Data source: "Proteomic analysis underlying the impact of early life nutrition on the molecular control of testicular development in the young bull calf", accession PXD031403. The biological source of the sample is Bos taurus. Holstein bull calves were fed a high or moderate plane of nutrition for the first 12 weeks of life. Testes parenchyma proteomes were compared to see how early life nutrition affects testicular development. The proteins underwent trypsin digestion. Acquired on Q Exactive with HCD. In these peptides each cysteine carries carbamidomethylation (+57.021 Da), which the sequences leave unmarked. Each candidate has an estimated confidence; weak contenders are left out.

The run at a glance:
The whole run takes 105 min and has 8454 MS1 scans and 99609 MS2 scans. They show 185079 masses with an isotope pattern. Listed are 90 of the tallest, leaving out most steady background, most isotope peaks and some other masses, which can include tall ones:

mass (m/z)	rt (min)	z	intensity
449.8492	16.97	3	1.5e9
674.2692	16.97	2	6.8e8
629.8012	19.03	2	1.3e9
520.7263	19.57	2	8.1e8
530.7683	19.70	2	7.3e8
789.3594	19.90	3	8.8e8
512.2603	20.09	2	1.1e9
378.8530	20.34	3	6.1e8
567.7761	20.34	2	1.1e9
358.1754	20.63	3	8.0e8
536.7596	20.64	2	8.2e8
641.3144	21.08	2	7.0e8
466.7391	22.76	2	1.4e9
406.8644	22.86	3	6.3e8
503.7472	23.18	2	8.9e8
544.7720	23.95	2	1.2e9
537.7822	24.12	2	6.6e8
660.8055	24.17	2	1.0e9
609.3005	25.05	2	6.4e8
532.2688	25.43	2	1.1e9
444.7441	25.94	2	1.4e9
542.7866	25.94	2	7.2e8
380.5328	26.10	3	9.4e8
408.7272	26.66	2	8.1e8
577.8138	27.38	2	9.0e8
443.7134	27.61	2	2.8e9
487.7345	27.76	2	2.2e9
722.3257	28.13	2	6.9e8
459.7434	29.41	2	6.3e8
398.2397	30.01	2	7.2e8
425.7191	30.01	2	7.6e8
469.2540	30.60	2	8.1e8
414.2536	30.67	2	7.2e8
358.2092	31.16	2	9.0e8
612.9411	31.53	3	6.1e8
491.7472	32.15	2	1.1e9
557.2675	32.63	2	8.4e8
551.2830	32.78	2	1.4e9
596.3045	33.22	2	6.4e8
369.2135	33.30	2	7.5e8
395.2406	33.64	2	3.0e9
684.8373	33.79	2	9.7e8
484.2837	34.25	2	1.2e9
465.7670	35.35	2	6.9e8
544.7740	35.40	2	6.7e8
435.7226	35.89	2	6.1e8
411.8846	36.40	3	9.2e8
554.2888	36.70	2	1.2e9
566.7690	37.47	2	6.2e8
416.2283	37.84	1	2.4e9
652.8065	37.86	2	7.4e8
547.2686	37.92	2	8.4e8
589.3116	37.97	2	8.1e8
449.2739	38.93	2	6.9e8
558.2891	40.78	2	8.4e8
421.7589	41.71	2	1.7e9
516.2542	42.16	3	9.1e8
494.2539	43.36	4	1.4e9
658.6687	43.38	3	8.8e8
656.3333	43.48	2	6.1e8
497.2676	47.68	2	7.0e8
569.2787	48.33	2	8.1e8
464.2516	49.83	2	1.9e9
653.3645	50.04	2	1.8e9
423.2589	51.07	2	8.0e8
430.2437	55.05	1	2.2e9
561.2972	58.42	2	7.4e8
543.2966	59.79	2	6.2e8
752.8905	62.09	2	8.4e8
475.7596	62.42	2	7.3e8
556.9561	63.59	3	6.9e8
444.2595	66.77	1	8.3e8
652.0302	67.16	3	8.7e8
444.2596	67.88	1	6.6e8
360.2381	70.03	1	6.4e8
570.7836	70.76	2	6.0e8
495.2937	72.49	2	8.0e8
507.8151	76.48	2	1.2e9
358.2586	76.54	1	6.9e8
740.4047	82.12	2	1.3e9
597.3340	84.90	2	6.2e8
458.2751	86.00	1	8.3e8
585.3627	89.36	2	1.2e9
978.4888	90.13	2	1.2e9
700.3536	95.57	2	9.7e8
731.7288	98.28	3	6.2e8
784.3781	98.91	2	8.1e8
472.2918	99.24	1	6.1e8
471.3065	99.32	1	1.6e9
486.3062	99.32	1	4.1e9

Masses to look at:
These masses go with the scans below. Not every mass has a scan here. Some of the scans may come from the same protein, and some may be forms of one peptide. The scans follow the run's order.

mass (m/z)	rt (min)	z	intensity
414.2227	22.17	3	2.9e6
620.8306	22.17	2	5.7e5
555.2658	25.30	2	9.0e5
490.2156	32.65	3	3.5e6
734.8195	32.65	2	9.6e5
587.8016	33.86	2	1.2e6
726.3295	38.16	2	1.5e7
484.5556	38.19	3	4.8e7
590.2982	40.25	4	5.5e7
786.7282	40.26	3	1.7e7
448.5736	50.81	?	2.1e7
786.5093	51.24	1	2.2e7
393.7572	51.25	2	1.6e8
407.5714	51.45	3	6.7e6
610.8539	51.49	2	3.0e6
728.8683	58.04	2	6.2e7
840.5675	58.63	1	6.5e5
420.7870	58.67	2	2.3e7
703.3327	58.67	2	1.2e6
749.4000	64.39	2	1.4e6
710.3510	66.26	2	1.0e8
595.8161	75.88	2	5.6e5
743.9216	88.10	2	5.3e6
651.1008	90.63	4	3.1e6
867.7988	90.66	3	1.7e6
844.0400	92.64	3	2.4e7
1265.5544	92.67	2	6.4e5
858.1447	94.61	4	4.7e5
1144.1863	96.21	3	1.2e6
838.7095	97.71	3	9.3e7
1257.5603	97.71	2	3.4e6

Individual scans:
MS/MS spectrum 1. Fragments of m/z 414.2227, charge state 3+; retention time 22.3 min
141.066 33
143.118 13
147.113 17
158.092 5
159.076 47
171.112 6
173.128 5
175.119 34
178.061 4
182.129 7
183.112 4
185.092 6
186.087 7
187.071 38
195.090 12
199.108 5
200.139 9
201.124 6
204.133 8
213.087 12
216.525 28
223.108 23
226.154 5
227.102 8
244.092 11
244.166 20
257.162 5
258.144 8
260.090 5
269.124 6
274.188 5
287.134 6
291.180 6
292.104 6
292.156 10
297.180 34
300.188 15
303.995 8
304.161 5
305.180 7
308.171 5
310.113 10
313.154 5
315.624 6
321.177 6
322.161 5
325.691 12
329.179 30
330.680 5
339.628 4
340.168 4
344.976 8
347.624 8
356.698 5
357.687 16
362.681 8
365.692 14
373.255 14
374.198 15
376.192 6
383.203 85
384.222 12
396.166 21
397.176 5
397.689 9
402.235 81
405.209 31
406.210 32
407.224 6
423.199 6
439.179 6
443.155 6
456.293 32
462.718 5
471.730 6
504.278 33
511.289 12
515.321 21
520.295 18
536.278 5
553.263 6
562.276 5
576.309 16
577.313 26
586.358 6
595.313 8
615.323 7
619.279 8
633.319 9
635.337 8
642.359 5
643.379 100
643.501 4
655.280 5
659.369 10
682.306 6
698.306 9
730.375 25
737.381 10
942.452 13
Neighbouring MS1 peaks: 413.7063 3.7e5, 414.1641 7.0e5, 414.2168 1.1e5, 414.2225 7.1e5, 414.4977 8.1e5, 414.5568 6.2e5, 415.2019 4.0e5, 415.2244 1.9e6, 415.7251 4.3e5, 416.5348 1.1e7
Peaks accounted for: 175.119 is y(1); 304.161 is y(2); 405.209 is y(3); 504.278 is y(4); 633.319 is y(5); 730.375 is y(6); 365.692 is y(6)^2+; 423.199 is y(7)^2+; 942.452 is y(8); 471.730 is y(8)^2+; 171.112 is b(2); 511.289 is b(5); 737.381 is b(7); 158.092 is y(1)-17; 287.134 is y(2)-17; 143.118 is a(2)
Candidate sequences:
#1 VAKPDPEVTER - 99%

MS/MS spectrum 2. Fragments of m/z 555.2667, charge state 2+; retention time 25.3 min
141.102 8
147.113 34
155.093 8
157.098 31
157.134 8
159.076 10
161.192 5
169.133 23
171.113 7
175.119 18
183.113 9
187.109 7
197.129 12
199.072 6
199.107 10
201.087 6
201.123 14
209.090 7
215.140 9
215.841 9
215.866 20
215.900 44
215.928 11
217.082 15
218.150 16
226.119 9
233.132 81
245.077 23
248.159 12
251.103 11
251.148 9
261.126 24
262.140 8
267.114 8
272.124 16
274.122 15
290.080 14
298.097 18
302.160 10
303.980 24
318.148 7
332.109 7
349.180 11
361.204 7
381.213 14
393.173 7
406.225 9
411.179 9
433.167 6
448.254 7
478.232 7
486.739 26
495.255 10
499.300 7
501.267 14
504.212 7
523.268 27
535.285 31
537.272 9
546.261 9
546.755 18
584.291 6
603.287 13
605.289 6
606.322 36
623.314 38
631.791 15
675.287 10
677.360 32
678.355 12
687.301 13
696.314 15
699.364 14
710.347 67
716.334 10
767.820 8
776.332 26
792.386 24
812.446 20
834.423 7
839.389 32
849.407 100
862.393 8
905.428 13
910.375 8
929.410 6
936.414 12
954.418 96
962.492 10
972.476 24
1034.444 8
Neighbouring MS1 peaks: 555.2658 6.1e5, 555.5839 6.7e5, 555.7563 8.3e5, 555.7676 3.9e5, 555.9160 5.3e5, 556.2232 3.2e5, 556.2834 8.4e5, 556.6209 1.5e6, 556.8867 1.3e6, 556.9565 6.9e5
Peaks accounted for: 175.119 is y(1); 349.180 is y(3); 448.254 is y(4); 535.285 is y(5); 606.322 is y(6); 677.360 is y(7); 792.386 is y(8); 849.407 is y(9); 962.492 is y(10); 261.126 is b(2); 318.148 is b(3); 504.212 is b(5); 197.129 is b(2)-64; 233.132 is a(2); 523.268 is precursor-64^2+; 546.261 is precursor-18^2+; 546.755 is precursor-17^2+
Candidate sequences:
#1 M(ox)LGDAASVSSR - 99%
Probable second peptide in the scan: GVDESGANSFK, 2+, precursor 555.76. Ions: 147.113 is y(1); 157.098 is b(2); 272.124 is b(3); 381.213 is y(3); 495.255 is y(4); 623.314 is y(6); 710.347 is y(7); 839.389 is y(8); 954.418 is y(9)

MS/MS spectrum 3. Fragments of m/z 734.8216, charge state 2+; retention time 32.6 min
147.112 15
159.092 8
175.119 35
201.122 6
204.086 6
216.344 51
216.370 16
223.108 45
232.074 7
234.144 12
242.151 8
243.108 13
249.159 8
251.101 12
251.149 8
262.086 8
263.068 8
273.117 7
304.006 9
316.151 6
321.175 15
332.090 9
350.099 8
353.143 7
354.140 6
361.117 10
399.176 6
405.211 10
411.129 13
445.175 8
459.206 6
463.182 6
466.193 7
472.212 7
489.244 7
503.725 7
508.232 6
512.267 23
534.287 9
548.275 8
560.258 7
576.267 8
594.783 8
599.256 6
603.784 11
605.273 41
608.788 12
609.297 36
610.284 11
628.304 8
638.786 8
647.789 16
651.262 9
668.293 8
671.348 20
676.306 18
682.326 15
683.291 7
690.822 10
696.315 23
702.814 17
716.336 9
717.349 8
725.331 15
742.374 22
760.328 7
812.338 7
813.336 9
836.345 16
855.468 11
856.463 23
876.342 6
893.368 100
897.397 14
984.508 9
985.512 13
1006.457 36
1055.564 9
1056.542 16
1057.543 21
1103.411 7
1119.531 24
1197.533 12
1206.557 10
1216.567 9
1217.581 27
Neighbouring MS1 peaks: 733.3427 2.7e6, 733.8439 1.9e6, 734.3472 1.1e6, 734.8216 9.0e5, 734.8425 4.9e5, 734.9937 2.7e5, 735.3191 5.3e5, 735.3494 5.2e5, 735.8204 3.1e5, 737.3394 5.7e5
Peaks accounted for: 243.108 is y(2); 508.232 is y(4); 605.273 is y(5); 676.306 is y(6); 836.345 is y(7); 893.368 is y(8); 1006.457 is y(9); 503.725 is y(9)^2+; 1119.531 is y(10); 560.258 is y(10)^2+; 1206.557 is y(11); 603.784 is y(11)^2+; 263.068 is b(2); 350.099 is b(3); 463.182 is b(4); 576.267 is b(5); 354.140 is y(3)-17; 876.342 is y(8)-17; 594.783 is y(11)-18^2+; 332.090 is b(3)-18; 445.175 is b(4)-18; 512.267 is b(5)-64; 548.275 is a(5); 702.814 is precursor-64^2+; 316.151 is int N(deam)SL
Candidate sequences:
#1 M(ox)N(deam)SLLGCAPHQHS - 99%

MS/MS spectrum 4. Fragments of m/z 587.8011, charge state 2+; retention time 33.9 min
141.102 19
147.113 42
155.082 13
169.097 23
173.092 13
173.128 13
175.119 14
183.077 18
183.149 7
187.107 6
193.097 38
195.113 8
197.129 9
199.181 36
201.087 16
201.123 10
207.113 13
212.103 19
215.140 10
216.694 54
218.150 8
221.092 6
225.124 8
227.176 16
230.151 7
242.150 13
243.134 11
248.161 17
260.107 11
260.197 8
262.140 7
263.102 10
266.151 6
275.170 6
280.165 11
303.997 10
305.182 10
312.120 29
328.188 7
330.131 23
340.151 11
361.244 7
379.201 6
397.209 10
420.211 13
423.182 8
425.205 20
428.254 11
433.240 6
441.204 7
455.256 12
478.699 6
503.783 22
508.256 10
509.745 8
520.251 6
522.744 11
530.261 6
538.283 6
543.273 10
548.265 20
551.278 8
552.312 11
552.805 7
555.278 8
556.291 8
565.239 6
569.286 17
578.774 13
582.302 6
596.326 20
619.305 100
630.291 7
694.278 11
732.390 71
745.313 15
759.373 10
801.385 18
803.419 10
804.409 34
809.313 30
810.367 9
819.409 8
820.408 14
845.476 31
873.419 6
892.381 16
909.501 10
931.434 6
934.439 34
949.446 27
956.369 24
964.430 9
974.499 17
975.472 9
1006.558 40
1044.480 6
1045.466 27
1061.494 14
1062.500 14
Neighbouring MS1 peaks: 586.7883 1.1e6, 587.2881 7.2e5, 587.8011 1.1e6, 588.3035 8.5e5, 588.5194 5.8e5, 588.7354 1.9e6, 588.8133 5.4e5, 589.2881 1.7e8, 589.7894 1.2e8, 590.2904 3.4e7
Peaks accounted for: 147.113 is y(1); 218.150 is y(2); 305.182 is y(3); 420.211 is y(4); 548.265 is y(5); 619.305 is y(6); 732.390 is y(7); 845.476 is y(8); 201.087 is b(2); 330.131 is b(3); 556.291 is b(5); 201.123 is y(2)-17; 530.261 is y(5)-18; 183.077 is b(2)-18; 312.120 is b(3)-18; 425.205 is b(4)-18; 538.283 is b(5)-18; 173.092 is a(2)
Candidate sequences:
#1 EAELLAQDSAK - 99%

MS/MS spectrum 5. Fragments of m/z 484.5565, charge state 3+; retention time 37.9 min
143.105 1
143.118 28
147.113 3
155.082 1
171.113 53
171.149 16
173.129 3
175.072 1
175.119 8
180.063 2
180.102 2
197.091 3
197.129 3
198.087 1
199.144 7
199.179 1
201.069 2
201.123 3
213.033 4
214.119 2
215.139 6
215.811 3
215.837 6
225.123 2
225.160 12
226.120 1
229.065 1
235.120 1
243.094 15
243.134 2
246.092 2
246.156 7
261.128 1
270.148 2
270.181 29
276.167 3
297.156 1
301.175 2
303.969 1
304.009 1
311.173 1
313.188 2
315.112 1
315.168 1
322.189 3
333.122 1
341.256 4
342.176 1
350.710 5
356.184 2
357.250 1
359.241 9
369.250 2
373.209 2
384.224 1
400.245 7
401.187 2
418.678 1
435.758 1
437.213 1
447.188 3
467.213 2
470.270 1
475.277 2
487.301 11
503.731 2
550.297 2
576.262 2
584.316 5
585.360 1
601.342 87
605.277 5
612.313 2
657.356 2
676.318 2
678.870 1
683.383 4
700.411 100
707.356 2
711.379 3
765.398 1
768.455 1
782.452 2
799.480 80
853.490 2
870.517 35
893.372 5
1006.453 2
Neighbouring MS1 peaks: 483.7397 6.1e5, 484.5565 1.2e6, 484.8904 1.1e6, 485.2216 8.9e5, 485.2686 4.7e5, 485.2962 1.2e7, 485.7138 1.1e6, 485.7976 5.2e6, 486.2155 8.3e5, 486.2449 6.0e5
Compared with scan 3, this peptide measures about 16.98 Da lighter. Shared peaks include scan 3's y(5), y(6), y(8), y(9) and y(9)^2+. Moved by the same mass: that scan's b(2) to 246.092, b(3) to 333.122.
Peaks accounted for: 605.277 is y(5); 676.318 is y(6); 418.678 is y(7)^2+; 893.372 is y(8); 447.188 is y(8)^2+; 1006.453 is y(9); 503.731 is y(9)^2+; 246.092 is b(2); 333.122 is b(3); 229.065 is b(2)-17; 315.112 is b(3)-18
Candidate sequences:
#1 MNSLLGCAPHQHS - 90%
Probable second peptide in the scan: VAVVNQIAR, 2+, precursor 485.30. Ions: 171.113 is b(2); 175.119 is y(1); 246.156 is y(2); 270.181 is b(3); 359.241 is y(3); 369.250 is b(4); 487.301 is y(4); 601.342 is y(5); 700.411 is y(6); 799.480 is y(7); 870.517 is y(8)

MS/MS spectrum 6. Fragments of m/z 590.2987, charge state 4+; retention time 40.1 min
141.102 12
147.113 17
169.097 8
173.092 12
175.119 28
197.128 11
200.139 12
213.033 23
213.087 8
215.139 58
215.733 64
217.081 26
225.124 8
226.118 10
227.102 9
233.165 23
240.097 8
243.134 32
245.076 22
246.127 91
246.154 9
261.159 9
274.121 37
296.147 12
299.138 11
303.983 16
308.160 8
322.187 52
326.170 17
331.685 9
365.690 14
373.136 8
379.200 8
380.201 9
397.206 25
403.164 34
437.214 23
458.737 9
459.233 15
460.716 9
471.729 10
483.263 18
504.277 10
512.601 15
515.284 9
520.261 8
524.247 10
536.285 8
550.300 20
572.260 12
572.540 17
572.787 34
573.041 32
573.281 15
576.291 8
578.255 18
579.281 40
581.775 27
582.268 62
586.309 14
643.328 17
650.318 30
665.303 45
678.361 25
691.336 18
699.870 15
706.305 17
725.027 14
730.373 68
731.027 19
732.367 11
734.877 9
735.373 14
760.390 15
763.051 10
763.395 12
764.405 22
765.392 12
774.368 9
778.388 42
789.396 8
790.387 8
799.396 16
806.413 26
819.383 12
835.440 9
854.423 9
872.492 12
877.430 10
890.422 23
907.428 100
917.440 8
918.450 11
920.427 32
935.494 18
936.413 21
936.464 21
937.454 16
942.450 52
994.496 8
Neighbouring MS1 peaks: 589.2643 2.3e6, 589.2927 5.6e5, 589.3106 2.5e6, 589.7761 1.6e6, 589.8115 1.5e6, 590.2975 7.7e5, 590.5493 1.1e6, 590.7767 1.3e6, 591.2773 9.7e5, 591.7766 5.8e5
Relative to scan 1, this peptide measures about 1117.52 Da heavier. The peaks in common include scan 1's y(1), y(4), y(6), y(6)^2+, y(8) and y(8)^2+.
Peaks accounted for: 175.119 is y(1); 504.277 is y(4); 730.373 is y(6); 365.690 is y(6)^2+; 942.450 is y(8); 471.729 is y(8)^2+; 734.877 is y(14)^2+; 799.396 is y(15)^2+; 877.430 is y(17)^2+; 763.051 is y(22)^3+; 572.540 is y(22)^4+; 169.097 is b(2); 890.422 is b(9); 308.160 is y(5)-18^2+; 790.387 is y(15)-18^2+; 937.454 is y(18)-17^2+; 699.870 is b(15)-18^2+; 854.423 is b(18)-18^2+; 141.102 is a(2); 572.787 is y(22)^4+ isotope; 573.041 is y(22)^4+ 2nd isotope; 735.373 is y(14)^2+ isotope
Candidate sequences:
#1 APELGHGVEGGNVAKPDPEVTER - 90%

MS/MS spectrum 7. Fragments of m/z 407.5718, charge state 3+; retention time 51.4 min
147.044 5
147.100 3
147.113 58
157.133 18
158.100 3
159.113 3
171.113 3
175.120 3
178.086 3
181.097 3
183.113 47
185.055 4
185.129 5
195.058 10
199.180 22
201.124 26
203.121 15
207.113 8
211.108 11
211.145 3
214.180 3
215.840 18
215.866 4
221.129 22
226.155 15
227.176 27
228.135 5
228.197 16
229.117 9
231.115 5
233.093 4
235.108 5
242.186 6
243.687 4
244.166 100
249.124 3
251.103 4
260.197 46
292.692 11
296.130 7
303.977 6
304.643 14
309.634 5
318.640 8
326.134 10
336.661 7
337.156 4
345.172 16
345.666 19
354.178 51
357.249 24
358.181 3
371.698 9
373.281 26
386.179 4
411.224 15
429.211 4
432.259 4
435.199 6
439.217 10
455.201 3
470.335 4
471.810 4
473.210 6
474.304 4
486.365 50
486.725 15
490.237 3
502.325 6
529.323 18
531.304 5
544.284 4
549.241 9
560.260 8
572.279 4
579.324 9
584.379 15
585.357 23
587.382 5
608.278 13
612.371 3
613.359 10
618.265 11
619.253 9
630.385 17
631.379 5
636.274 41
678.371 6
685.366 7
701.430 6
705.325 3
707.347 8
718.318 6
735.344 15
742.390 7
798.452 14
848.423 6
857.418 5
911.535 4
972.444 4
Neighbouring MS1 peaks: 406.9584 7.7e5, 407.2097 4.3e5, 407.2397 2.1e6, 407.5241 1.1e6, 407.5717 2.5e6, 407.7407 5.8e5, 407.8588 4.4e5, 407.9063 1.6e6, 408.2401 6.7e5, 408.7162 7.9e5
Peaks accounted for: 147.113 is y(1); 260.197 is y(2); 373.281 is y(3); 486.365 is y(4); 243.687 is y(4)^2+; 471.810 is y(8)^2+; 529.323 is y(9)^2+; 435.199 is b(3); 549.241 is b(4); 636.274 is b(5); 318.640 is b(5)^2+; 735.344 is b(6); 848.423 is b(7); 242.186 is y(2)-18; 618.265 is b(5)-18; 619.253 is b(5)-17; 309.634 is b(5)-18^2+; 718.318 is b(6)-17; 251.103 is a(2); 608.278 is a(5); 707.347 is a(6); 358.181 is int RNS; 386.179 is int DRN; 473.210 is int DRNS
Candidate sequences:
#1 YDRNSVLLIK - 99%
Probable second peptide in the scan: TFDDYFREK, 3+, precursor 407.52. Ions: 249.124 is b(2); 432.259 is y(3); 579.324 is y(4); 742.390 is y(5); 857.418 is y(6); 972.444 is y(7)

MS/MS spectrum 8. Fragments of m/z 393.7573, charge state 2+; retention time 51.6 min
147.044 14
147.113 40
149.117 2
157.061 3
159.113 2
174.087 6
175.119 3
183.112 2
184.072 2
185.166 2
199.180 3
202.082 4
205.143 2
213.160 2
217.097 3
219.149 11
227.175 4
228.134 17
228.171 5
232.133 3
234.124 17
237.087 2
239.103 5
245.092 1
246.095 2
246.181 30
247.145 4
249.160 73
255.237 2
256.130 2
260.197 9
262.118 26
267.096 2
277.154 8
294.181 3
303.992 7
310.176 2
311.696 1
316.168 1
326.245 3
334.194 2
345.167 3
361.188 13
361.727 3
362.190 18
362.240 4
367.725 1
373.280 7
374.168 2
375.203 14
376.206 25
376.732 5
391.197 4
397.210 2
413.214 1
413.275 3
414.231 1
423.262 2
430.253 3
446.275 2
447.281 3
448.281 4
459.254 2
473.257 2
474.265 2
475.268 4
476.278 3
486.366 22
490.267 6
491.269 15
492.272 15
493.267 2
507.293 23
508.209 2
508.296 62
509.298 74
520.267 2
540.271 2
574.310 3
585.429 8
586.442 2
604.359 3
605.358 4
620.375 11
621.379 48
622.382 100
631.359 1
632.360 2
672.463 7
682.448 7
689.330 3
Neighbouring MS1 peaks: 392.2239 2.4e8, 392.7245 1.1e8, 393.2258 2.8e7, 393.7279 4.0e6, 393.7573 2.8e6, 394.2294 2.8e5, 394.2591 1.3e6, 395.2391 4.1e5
Relative to scan 7, this peptide measures about 434.19 Da lighter. Shared peaks include scan 7's y(1), y(2), y(3) and y(4). Moved by the same mass: that scan's b(5) to 202.082 (b(2) here), b(7) to 414.231 (b(4) here).
Peaks accounted for: 147.113 is y(1); 260.197 is y(2); 373.280 is y(3); 486.366 is y(4); 585.429 is y(5); 672.463 is y(6); 202.082 is b(2); 414.231 is b(4); 184.072 is b(2)-18; 397.210 is b(4)-17; 174.087 is a(2); 326.245 is int VLL; 413.275 is int SVLL
Candidate sequences:
#1 NSVLLIK - 99%

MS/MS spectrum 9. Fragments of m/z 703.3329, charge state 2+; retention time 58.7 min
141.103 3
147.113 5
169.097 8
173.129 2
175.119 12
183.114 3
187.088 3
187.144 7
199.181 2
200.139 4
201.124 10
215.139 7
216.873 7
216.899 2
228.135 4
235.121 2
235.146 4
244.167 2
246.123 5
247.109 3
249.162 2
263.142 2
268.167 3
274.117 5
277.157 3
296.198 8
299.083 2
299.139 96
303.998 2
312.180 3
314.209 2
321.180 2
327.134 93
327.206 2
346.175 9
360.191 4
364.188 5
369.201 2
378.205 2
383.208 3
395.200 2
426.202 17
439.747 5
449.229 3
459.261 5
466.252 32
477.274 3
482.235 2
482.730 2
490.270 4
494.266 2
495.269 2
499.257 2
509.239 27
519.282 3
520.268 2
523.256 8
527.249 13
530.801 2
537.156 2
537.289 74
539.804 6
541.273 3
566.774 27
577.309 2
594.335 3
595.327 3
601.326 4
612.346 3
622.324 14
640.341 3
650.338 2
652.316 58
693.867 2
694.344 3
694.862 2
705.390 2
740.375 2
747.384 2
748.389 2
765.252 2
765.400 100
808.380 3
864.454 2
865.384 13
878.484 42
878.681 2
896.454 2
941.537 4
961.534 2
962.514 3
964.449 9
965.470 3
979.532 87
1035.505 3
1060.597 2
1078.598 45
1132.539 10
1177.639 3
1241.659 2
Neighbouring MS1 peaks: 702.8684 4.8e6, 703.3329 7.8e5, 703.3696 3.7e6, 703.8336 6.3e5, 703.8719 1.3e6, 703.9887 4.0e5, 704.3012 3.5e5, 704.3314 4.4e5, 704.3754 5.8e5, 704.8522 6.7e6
Peaks accounted for: nothing assigned
Candidate sequences: no reliable match

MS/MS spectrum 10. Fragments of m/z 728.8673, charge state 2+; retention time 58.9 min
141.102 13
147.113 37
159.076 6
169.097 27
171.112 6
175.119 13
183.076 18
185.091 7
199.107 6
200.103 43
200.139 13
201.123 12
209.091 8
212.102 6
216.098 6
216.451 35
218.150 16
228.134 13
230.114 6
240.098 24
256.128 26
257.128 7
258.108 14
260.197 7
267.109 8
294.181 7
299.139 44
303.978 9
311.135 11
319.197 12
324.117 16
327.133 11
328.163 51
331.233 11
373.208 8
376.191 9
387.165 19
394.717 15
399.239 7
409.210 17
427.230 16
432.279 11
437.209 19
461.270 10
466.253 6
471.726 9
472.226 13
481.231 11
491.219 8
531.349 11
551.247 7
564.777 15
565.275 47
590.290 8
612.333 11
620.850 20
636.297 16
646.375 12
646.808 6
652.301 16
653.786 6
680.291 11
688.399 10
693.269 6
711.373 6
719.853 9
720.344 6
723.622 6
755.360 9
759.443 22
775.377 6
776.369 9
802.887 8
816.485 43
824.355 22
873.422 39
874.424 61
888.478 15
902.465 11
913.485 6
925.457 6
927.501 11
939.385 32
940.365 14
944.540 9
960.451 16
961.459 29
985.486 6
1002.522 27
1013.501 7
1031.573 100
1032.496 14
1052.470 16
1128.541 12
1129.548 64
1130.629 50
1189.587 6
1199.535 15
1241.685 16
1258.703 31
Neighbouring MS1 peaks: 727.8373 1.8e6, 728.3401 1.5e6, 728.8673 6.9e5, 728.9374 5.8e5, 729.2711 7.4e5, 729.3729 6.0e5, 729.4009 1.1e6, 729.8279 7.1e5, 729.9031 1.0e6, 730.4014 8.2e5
Peaks accounted for: 147.113 is y(1); 260.197 is y(2); 461.270 is y(4); 688.399 is y(6); 759.443 is y(7); 888.478 is y(8); 1002.522 is y(9); 985.486 is y(9)-17; 209.091 is b(2)-18; 324.117 is b(3)-18; 551.247 is b(5)-18; 680.291 is b(6)-18; 199.107 is a(2)
Candidate sequences:
#1 EPDLNEANLSNLK - 90%
Probable second peptide in the scan: AQQVSQGLDVLTAK, 2+, precursor 729.40. Ions: 200.103 is b(2); 218.150 is y(2); 319.197 is y(3); 328.163 is b(3); 427.230 is b(4); 432.279 is y(4); 531.349 is y(5); 646.375 is y(6); 816.485 is y(8); 944.540 is y(9); 1031.573 is y(10); 1258.703 is y(12)

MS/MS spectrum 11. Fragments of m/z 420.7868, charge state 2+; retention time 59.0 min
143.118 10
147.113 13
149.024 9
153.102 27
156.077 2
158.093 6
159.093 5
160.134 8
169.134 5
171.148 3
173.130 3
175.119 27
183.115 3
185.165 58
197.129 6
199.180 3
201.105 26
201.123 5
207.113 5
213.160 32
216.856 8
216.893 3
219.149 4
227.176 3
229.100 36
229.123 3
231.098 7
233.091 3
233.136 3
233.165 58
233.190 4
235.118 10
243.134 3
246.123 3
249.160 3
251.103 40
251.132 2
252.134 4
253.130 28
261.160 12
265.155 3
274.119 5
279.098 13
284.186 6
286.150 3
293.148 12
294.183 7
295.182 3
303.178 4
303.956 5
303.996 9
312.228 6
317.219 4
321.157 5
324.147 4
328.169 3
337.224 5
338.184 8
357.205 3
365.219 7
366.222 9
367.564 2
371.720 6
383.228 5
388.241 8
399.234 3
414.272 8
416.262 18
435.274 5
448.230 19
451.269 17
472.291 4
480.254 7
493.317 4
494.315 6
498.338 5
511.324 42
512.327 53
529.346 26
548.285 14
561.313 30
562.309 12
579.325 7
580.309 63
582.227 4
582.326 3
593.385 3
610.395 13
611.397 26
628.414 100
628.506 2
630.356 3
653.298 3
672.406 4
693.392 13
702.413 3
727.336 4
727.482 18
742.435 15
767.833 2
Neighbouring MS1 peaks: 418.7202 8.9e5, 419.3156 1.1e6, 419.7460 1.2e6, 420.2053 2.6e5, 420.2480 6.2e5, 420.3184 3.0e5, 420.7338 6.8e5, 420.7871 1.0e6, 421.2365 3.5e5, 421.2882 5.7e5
Peaks accounted for: 175.119 is y(1); 303.178 is y(2); 416.262 is y(3); 529.346 is y(4); 628.414 is y(5); 727.482 is y(6); 213.160 is b(2); 312.228 is b(3); 158.093 is y(1)-17; 286.150 is y(2)-17; 399.234 is y(3)-17; 185.165 is a(2)
Candidate sequences:
#1 IVVLLQR - 95%

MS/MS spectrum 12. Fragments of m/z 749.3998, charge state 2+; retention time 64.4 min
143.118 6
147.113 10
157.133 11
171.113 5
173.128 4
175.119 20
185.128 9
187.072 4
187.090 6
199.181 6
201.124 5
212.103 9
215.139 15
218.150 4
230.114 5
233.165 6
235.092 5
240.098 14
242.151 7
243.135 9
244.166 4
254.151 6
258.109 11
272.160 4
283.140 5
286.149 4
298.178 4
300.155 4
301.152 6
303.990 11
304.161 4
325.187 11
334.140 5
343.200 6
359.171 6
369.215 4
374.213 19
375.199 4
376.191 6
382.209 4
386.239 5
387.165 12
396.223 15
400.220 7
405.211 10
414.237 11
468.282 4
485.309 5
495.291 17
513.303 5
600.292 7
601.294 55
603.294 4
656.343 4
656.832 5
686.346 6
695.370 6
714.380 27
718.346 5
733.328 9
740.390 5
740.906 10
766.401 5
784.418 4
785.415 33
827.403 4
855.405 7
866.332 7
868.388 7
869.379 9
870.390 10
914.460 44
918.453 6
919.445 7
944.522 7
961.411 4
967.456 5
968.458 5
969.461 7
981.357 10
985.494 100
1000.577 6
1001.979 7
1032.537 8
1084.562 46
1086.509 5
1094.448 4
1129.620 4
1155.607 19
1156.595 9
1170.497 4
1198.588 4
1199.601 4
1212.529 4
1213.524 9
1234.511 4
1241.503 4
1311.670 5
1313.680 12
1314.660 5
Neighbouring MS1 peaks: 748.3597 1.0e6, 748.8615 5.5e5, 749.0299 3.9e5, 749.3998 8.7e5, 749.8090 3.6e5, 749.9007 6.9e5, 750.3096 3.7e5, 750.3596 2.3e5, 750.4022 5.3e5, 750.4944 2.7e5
Peaks accounted for: 175.119 is y(1); 304.161 is y(2); 375.199 is y(3); 601.294 is y(5); 714.380 is y(6); 785.415 is y(7); 914.460 is y(8); 985.494 is y(9); 1084.562 is y(10); 1155.607 is y(11); 1313.680 is y(13); 185.128 is b(2); 242.151 is b(3); 343.200 is b(4); 414.237 is b(5); 513.303 is b(6); 784.418 is b(9); 286.149 is y(2)-18; 968.458 is y(9)-17; 325.187 is b(4)-18; 396.223 is b(5)-18; 495.291 is b(6)-18; 695.370 is b(8)-18; 766.401 is b(9)-18; 157.133 is a(2); 386.239 is a(5); 485.309 is a(6); 740.390 is precursor-18^2+; 143.118 is int LG-28; 171.113 is int LG; 212.103 is int GTA-18; 230.114 is int GTA; 254.151 is int LGT-18; 272.160 is int LGT; 300.155 is int VAE
Candidate sequences:
#1 ALGTAVAEALPEAER - 99%

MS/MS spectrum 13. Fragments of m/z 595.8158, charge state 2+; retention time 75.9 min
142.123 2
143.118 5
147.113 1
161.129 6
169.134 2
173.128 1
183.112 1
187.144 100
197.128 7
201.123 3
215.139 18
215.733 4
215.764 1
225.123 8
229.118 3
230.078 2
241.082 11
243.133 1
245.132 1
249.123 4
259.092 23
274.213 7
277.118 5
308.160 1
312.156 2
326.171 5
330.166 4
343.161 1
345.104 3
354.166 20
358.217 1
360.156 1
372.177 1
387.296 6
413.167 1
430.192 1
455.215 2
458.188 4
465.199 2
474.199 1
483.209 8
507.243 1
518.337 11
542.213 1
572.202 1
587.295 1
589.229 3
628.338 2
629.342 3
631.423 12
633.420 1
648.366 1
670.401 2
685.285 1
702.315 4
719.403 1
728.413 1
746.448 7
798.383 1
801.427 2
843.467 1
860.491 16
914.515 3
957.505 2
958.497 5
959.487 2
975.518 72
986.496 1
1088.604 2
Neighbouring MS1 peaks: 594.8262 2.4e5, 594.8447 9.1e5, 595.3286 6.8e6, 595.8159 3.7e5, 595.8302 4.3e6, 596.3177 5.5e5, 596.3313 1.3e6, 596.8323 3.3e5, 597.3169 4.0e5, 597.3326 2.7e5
Peaks accounted for: 147.113 is y(1); 801.427 is y(7); 914.515 is y(8); 277.118 is b(2); 249.123 is a(2); 587.295 is precursor-17^2+
Candidate sequences:
#1 FELMTALHTK - 45%

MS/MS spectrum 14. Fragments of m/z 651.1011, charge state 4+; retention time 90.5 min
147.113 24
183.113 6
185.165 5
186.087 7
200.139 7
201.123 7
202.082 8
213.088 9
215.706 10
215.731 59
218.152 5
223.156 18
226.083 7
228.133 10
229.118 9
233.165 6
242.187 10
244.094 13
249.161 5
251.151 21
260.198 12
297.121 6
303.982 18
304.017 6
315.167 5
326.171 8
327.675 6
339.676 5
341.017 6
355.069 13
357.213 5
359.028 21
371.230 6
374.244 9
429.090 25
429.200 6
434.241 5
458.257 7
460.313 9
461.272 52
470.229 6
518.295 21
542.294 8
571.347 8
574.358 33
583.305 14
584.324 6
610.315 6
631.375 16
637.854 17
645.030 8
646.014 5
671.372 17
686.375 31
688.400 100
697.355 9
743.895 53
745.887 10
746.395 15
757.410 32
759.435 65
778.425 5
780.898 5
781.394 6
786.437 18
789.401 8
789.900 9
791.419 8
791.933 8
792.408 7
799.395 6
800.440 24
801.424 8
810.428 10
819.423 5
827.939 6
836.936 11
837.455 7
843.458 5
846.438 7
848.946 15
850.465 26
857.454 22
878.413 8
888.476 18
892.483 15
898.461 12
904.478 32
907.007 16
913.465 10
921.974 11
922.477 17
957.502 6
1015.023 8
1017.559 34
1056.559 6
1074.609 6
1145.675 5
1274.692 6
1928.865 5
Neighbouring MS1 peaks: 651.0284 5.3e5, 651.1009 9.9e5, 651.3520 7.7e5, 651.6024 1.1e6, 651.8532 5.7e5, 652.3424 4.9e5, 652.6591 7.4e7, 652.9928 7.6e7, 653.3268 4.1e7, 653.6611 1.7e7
Relative to scan 10, this peptide measures about 1144.66 Da heavier. Recurring here: that scan's y(1), y(2), y(4), y(6), y(7) and y(8).
Peaks accounted for: 147.113 is y(1); 260.198 is y(2); 374.244 is y(3); 461.272 is y(4); 574.358 is y(5); 688.400 is y(6); 759.435 is y(7); 888.476 is y(8); 242.187 is b(2); 458.257 is b(4); 571.347 is b(5); 686.375 is b(6); 757.410 is b(7); 904.478 is b(8); 1017.559 is b(9); 1145.675 is b(10); 1274.692 is b(11); 637.854 is b(11)^2+; 743.895 is b(13)^2+; 800.440 is b(14)^2+; 857.454 is b(15)^2+; 921.974 is b(16)^2+; 957.502 is b(17)^2+; 781.394 is b(21)^3+; 357.213 is y(3)-17; 671.372 is y(6)-17; 791.419 is b(14)-18^2+; 791.933 is b(14)-17^2+; 848.946 is b(15)-17^2+; 913.465 is b(16)-17^2+; 183.113 is int IS-18; 186.087 is int AN; 201.123 is int IS; 202.082 is int SN; 213.088 is int PD; 226.083 is int NE-18; 228.133 is int LN; 229.118 is int LD; 244.094 is int NE; 326.171 is int PDL; 371.230 is int LKE; 429.200 is int ELDA; 922.477 is b(16)^2+ isotope
Candidate sequences:
#1 KISELDAFLKEPDLNEANLSNLK - 99%
Probable second peptide in the scan: AKDINQEVYNFLATAGAK, 3+, precursor 651.67. Ions: 200.139 is b(2); 218.152 is y(2); 315.167 is b(3); 518.295 is y(6); 542.294 is b(5); 631.375 is y(7); 799.395 is b(7); 898.461 is b(8)

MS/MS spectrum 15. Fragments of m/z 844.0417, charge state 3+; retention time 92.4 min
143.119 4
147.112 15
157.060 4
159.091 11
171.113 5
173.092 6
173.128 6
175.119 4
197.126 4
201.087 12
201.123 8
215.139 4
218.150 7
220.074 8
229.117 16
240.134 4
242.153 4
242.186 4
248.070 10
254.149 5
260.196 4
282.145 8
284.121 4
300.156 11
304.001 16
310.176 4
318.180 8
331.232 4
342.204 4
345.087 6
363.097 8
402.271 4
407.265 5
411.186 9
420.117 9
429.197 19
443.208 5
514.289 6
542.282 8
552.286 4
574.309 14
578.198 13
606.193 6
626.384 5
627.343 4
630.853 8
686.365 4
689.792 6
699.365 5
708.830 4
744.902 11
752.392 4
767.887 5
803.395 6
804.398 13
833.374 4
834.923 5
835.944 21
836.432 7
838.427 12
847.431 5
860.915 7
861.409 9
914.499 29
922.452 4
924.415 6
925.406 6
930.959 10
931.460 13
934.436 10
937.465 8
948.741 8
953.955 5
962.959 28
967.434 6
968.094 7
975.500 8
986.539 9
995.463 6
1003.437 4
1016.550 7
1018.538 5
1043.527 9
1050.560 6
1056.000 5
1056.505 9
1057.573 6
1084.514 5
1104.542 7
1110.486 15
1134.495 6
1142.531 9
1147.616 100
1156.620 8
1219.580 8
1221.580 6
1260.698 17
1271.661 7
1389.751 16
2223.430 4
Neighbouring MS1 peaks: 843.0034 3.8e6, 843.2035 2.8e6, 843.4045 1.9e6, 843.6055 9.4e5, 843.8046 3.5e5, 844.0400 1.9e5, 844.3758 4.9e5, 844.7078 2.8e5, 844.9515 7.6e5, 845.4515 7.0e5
Peaks accounted for: 147.112 is y(1); 260.196 is y(2); 407.265 is y(3); 975.500 is y(8); 1104.542 is y(9); 1219.580 is y(10); 767.887 is y(13)^2+; 803.395 is y(14)^2+; 860.915 is y(15)^2+; 934.436 is y(16)^2+; 962.959 is y(17)^2+; 1056.000 is y(18)^2+; 1084.514 is y(19)^2+; 248.070 is b(2); 363.097 is b(3); 420.117 is b(4); 606.193 is b(5); 242.186 is y(2)-18; 930.959 is y(17)-64^2+; 953.955 is y(17)-18^2+; 345.087 is b(3)-18; 220.074 is a(2); 578.198 is a(5); 159.091 is immonium W; 861.409 is y(15)^2+ isotope; 931.460 is y(17)-64^2+ isotope; 1056.505 is y(18)^2+ isotope
Candidate sequences:
#1 CSDGWGFDATTLDEHGNM(ox)LFLK - 99%
Probable second peptide in the scan: EAVELPLTHFELYK, 2+, precursor 844.95. Ions: 201.087 is b(2); 300.156 is b(3); 310.176 is y(2); 429.197 is b(4); 542.282 is b(5); 836.432 is y(6); 1050.560 is y(8); 1147.616 is y(9); 1260.698 is y(10)

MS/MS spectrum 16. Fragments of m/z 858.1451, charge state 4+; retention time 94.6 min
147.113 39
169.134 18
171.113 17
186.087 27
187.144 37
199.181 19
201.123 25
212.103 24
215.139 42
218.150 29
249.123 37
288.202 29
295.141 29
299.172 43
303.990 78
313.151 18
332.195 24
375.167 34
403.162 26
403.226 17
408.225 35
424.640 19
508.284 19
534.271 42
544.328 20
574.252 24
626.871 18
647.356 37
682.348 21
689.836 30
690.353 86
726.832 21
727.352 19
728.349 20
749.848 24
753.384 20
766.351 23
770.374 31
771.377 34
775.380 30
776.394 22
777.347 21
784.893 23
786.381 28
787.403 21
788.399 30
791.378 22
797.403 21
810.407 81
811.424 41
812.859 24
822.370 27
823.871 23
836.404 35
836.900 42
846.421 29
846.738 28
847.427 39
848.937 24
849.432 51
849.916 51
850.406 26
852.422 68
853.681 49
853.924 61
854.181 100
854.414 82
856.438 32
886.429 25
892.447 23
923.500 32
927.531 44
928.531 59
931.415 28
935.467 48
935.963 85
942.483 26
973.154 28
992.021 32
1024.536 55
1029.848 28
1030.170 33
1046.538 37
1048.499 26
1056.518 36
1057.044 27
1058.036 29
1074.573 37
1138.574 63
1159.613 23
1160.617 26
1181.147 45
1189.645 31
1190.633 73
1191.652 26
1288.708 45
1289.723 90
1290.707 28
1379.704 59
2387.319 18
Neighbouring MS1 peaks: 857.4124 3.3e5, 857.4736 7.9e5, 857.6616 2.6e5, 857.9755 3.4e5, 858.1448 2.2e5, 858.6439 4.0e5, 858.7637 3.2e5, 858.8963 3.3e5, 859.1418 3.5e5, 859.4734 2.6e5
Peaks accounted for: 147.113 is y(1); 332.195 is y(3); 403.226 is y(4); 534.271 is y(5); 647.356 is y(6); 810.407 is y(7); 923.500 is y(8); 1138.574 is y(10); 1379.704 is y(13); 690.353 is y(13)^2+; 770.374 is y(14)^2+; 403.162 is b(4)-18; 777.347 is b(15)-18^2+; 812.859 is b(16)-18^2+; 249.123 is a(2)
Candidate sequences:
#1 EFGSPDGVCLHSVDAAFTCPGSSQLYIMAGQK - 90%

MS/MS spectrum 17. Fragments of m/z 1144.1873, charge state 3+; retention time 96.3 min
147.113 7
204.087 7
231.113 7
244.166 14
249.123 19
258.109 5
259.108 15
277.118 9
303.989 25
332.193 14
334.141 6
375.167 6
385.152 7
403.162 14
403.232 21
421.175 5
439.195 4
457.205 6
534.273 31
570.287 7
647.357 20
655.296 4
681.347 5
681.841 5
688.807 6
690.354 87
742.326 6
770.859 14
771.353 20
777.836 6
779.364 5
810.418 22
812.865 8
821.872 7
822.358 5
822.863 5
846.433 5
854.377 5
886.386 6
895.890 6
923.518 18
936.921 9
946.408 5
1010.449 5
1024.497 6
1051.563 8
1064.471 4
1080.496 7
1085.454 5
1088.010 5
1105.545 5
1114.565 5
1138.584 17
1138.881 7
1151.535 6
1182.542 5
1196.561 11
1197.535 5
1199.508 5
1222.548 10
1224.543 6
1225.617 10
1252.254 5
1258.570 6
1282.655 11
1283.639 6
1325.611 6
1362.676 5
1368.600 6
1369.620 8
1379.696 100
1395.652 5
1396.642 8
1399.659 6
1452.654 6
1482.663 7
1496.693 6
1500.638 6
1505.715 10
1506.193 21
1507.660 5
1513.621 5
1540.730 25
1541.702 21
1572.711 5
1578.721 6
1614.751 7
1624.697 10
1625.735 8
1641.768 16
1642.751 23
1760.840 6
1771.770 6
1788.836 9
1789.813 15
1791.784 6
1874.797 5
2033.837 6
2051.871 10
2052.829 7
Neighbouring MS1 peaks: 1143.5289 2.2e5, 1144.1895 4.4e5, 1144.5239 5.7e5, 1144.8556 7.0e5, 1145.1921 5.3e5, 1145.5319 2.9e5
Peaks accounted for: nothing assigned
Candidate sequences: no reliable match

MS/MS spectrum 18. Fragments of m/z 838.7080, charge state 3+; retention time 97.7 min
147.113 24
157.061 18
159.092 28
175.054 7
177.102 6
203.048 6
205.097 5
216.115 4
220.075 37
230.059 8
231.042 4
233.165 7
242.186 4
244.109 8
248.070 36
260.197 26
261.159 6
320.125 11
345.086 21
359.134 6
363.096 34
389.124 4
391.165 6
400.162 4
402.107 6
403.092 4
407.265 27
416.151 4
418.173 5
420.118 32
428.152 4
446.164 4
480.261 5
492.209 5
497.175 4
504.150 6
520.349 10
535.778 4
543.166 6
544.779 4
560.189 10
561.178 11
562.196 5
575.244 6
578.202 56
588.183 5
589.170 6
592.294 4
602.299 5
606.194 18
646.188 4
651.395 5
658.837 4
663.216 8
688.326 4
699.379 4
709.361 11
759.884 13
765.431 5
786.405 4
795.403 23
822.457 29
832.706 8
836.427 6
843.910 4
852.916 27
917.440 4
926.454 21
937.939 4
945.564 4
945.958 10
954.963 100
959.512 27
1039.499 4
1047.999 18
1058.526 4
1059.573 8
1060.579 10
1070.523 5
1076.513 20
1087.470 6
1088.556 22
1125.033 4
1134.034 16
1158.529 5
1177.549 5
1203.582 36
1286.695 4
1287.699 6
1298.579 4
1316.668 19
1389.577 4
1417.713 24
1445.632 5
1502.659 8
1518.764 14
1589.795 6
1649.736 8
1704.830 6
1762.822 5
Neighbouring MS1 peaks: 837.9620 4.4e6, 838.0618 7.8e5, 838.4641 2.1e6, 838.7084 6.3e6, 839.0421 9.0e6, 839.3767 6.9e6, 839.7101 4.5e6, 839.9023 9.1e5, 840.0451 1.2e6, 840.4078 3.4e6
Compared with scan 15, this peptide measures about 16.00 Da lighter. The peaks in common include scan 15's b(2), b(3), b(4), b(5), y(1), y(2) and y(3). Moved by the same mass, divided by the ion's charge: that scan's y(8) to 959.512, y(9) to 1088.556, y(10) to 1203.582, y(13)^2+ to 759.884, y(14)^2+ to 795.403.
Peaks accounted for: 147.113 is y(1); 260.197 is y(2); 407.265 is y(3); 520.349 is y(4); 651.395 is y(5); 765.431 is y(6); 822.457 is y(7); 959.512 is y(8); 480.261 is y(8)^2+; 1088.556 is y(9); 544.779 is y(9)^2+; 1203.582 is y(10); 602.299 is y(10)^2+; 1316.668 is y(11); 658.837 is y(11)^2+; 1417.713 is y(12); 709.361 is y(12)^2+; 1518.764 is y(13); 759.884 is y(13)^2+; 1589.795 is y(14); 795.403 is y(14)^2+; 1704.830 is y(15); 852.916 is y(15)^2+; 926.454 is y(16)^2+; 954.963 is y(17)^2+; 1047.999 is y(18)^2+; 1076.513 is y(19)^2+; 1134.034 is y(20)^2+; 1177.549 is y(21)^2+; 248.070 is b(2); 363.096 is b(3); 420.118 is b(4); 606.194 is b(5); 663.216 is b(6); 242.186 is y(2)-18; 535.778 is y(9)-18^2+; 786.405 is y(14)-18^2+; 843.910 is y(15)-18^2+; 917.440 is y(16)-18^2+; 945.958 is y(17)-18^2+; 230.059 is b(2)-18; 345.086 is b(3)-18; 402.107 is b(4)-18; 588.183 is b(5)-18; 220.075 is a(2); 578.202 is a(5); 832.706 is precursor-18^3+; 177.102 is int GF-28; 205.097 is int GF; 216.115 is int GW-28; 233.165 is int LF-28; 244.109 is int GW; 261.159 is int LF; 320.125 is int GFD; 359.134 is int DGW; 446.164 is int SDGW; 159.092 is immonium W
Candidate sequences:
#1 CSDGWGFDATTLDEHGNMLFLK - 99%

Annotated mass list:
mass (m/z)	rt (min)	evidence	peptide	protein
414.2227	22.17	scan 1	VAKPDPEVTER	HPX
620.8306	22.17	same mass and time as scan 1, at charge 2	VAKPDPEVTER	HPX
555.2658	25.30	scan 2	M(ox)LGDAASVSSR	LAMC3
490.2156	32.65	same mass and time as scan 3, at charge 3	M(ox)N(deam)SLLGCAPHQHS	HPX
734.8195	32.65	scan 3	M(ox)N(deam)SLLGCAPHQHS	HPX
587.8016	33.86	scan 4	EAELLAQDSAK	LAMC3
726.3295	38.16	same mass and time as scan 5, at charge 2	MNSLLGCAPHQHS	HPX
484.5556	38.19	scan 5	MNSLLGCAPHQHS	HPX
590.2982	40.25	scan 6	APELGHGVEGGNVAKPDPEVTER	HPX
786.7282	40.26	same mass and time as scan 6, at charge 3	APELGHGVEGGNVAKPDPEVTER	HPX
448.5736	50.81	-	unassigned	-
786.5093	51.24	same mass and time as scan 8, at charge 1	NSVLLIK	HPX
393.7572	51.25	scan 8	NSVLLIK	HPX
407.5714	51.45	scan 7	YDRNSVLLIK	HPX
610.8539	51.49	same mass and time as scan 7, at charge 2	YDRNSVLLIK	HPX
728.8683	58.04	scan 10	EPDLNEANLSNLK	PSME1
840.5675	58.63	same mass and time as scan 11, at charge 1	IVVLLQR	PSME1
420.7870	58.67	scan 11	IVVLLQR	PSME1
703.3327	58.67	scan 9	unassigned	-
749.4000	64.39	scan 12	ALGTAVAEALPEAER	LAMC3
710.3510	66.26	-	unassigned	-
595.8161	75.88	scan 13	FELMTALHTK (only a guess)	PSME1, if the peptide is right
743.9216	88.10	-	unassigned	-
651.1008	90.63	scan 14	KISELDAFLKEPDLNEANLSNLK	PSME1
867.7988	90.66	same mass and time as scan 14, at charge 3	KISELDAFLKEPDLNEANLSNLK	PSME1
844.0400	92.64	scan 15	CSDGWGFDATTLDEHGNM(ox)LFLK	HPX
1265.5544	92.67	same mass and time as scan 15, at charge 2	CSDGWGFDATTLDEHGNM(ox)LFLK	HPX
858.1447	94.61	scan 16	EFGSPDGVCLHSVDAAFTCPGSSQLYIMAGQK	HPX
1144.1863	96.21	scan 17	unassigned	-
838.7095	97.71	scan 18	CSDGWGFDATTLDEHGNMLFLK	HPX
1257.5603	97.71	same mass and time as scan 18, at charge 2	CSDGWGFDATTLDEHGNMLFLK	HPX

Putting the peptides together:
- Scans 1, 3, 5, 6, 7, 8, 15, 16 and 18: 7 peptides of Hemopexin (HPX, Q3SZV7). These scans cover residues 29-73, 105-114, 341-372 and 447-459 of its 459 residues.
- Scans 2, 4 and 12: 3 peptides of Laminin subunit gamma 3 (LAMC3, F1N0T1). These scans cover residues 1228-1242, 1391-1401 and 1408-1418 of its 1583 residues.
- Scans 10, 11 and 14: 3 peptides of Proteasome activator complex subunit 1 (PSME1, Q4U5R3). These scans cover residues 36-58 and 110-116 of its 249 residues. Scan 13 may belong here too.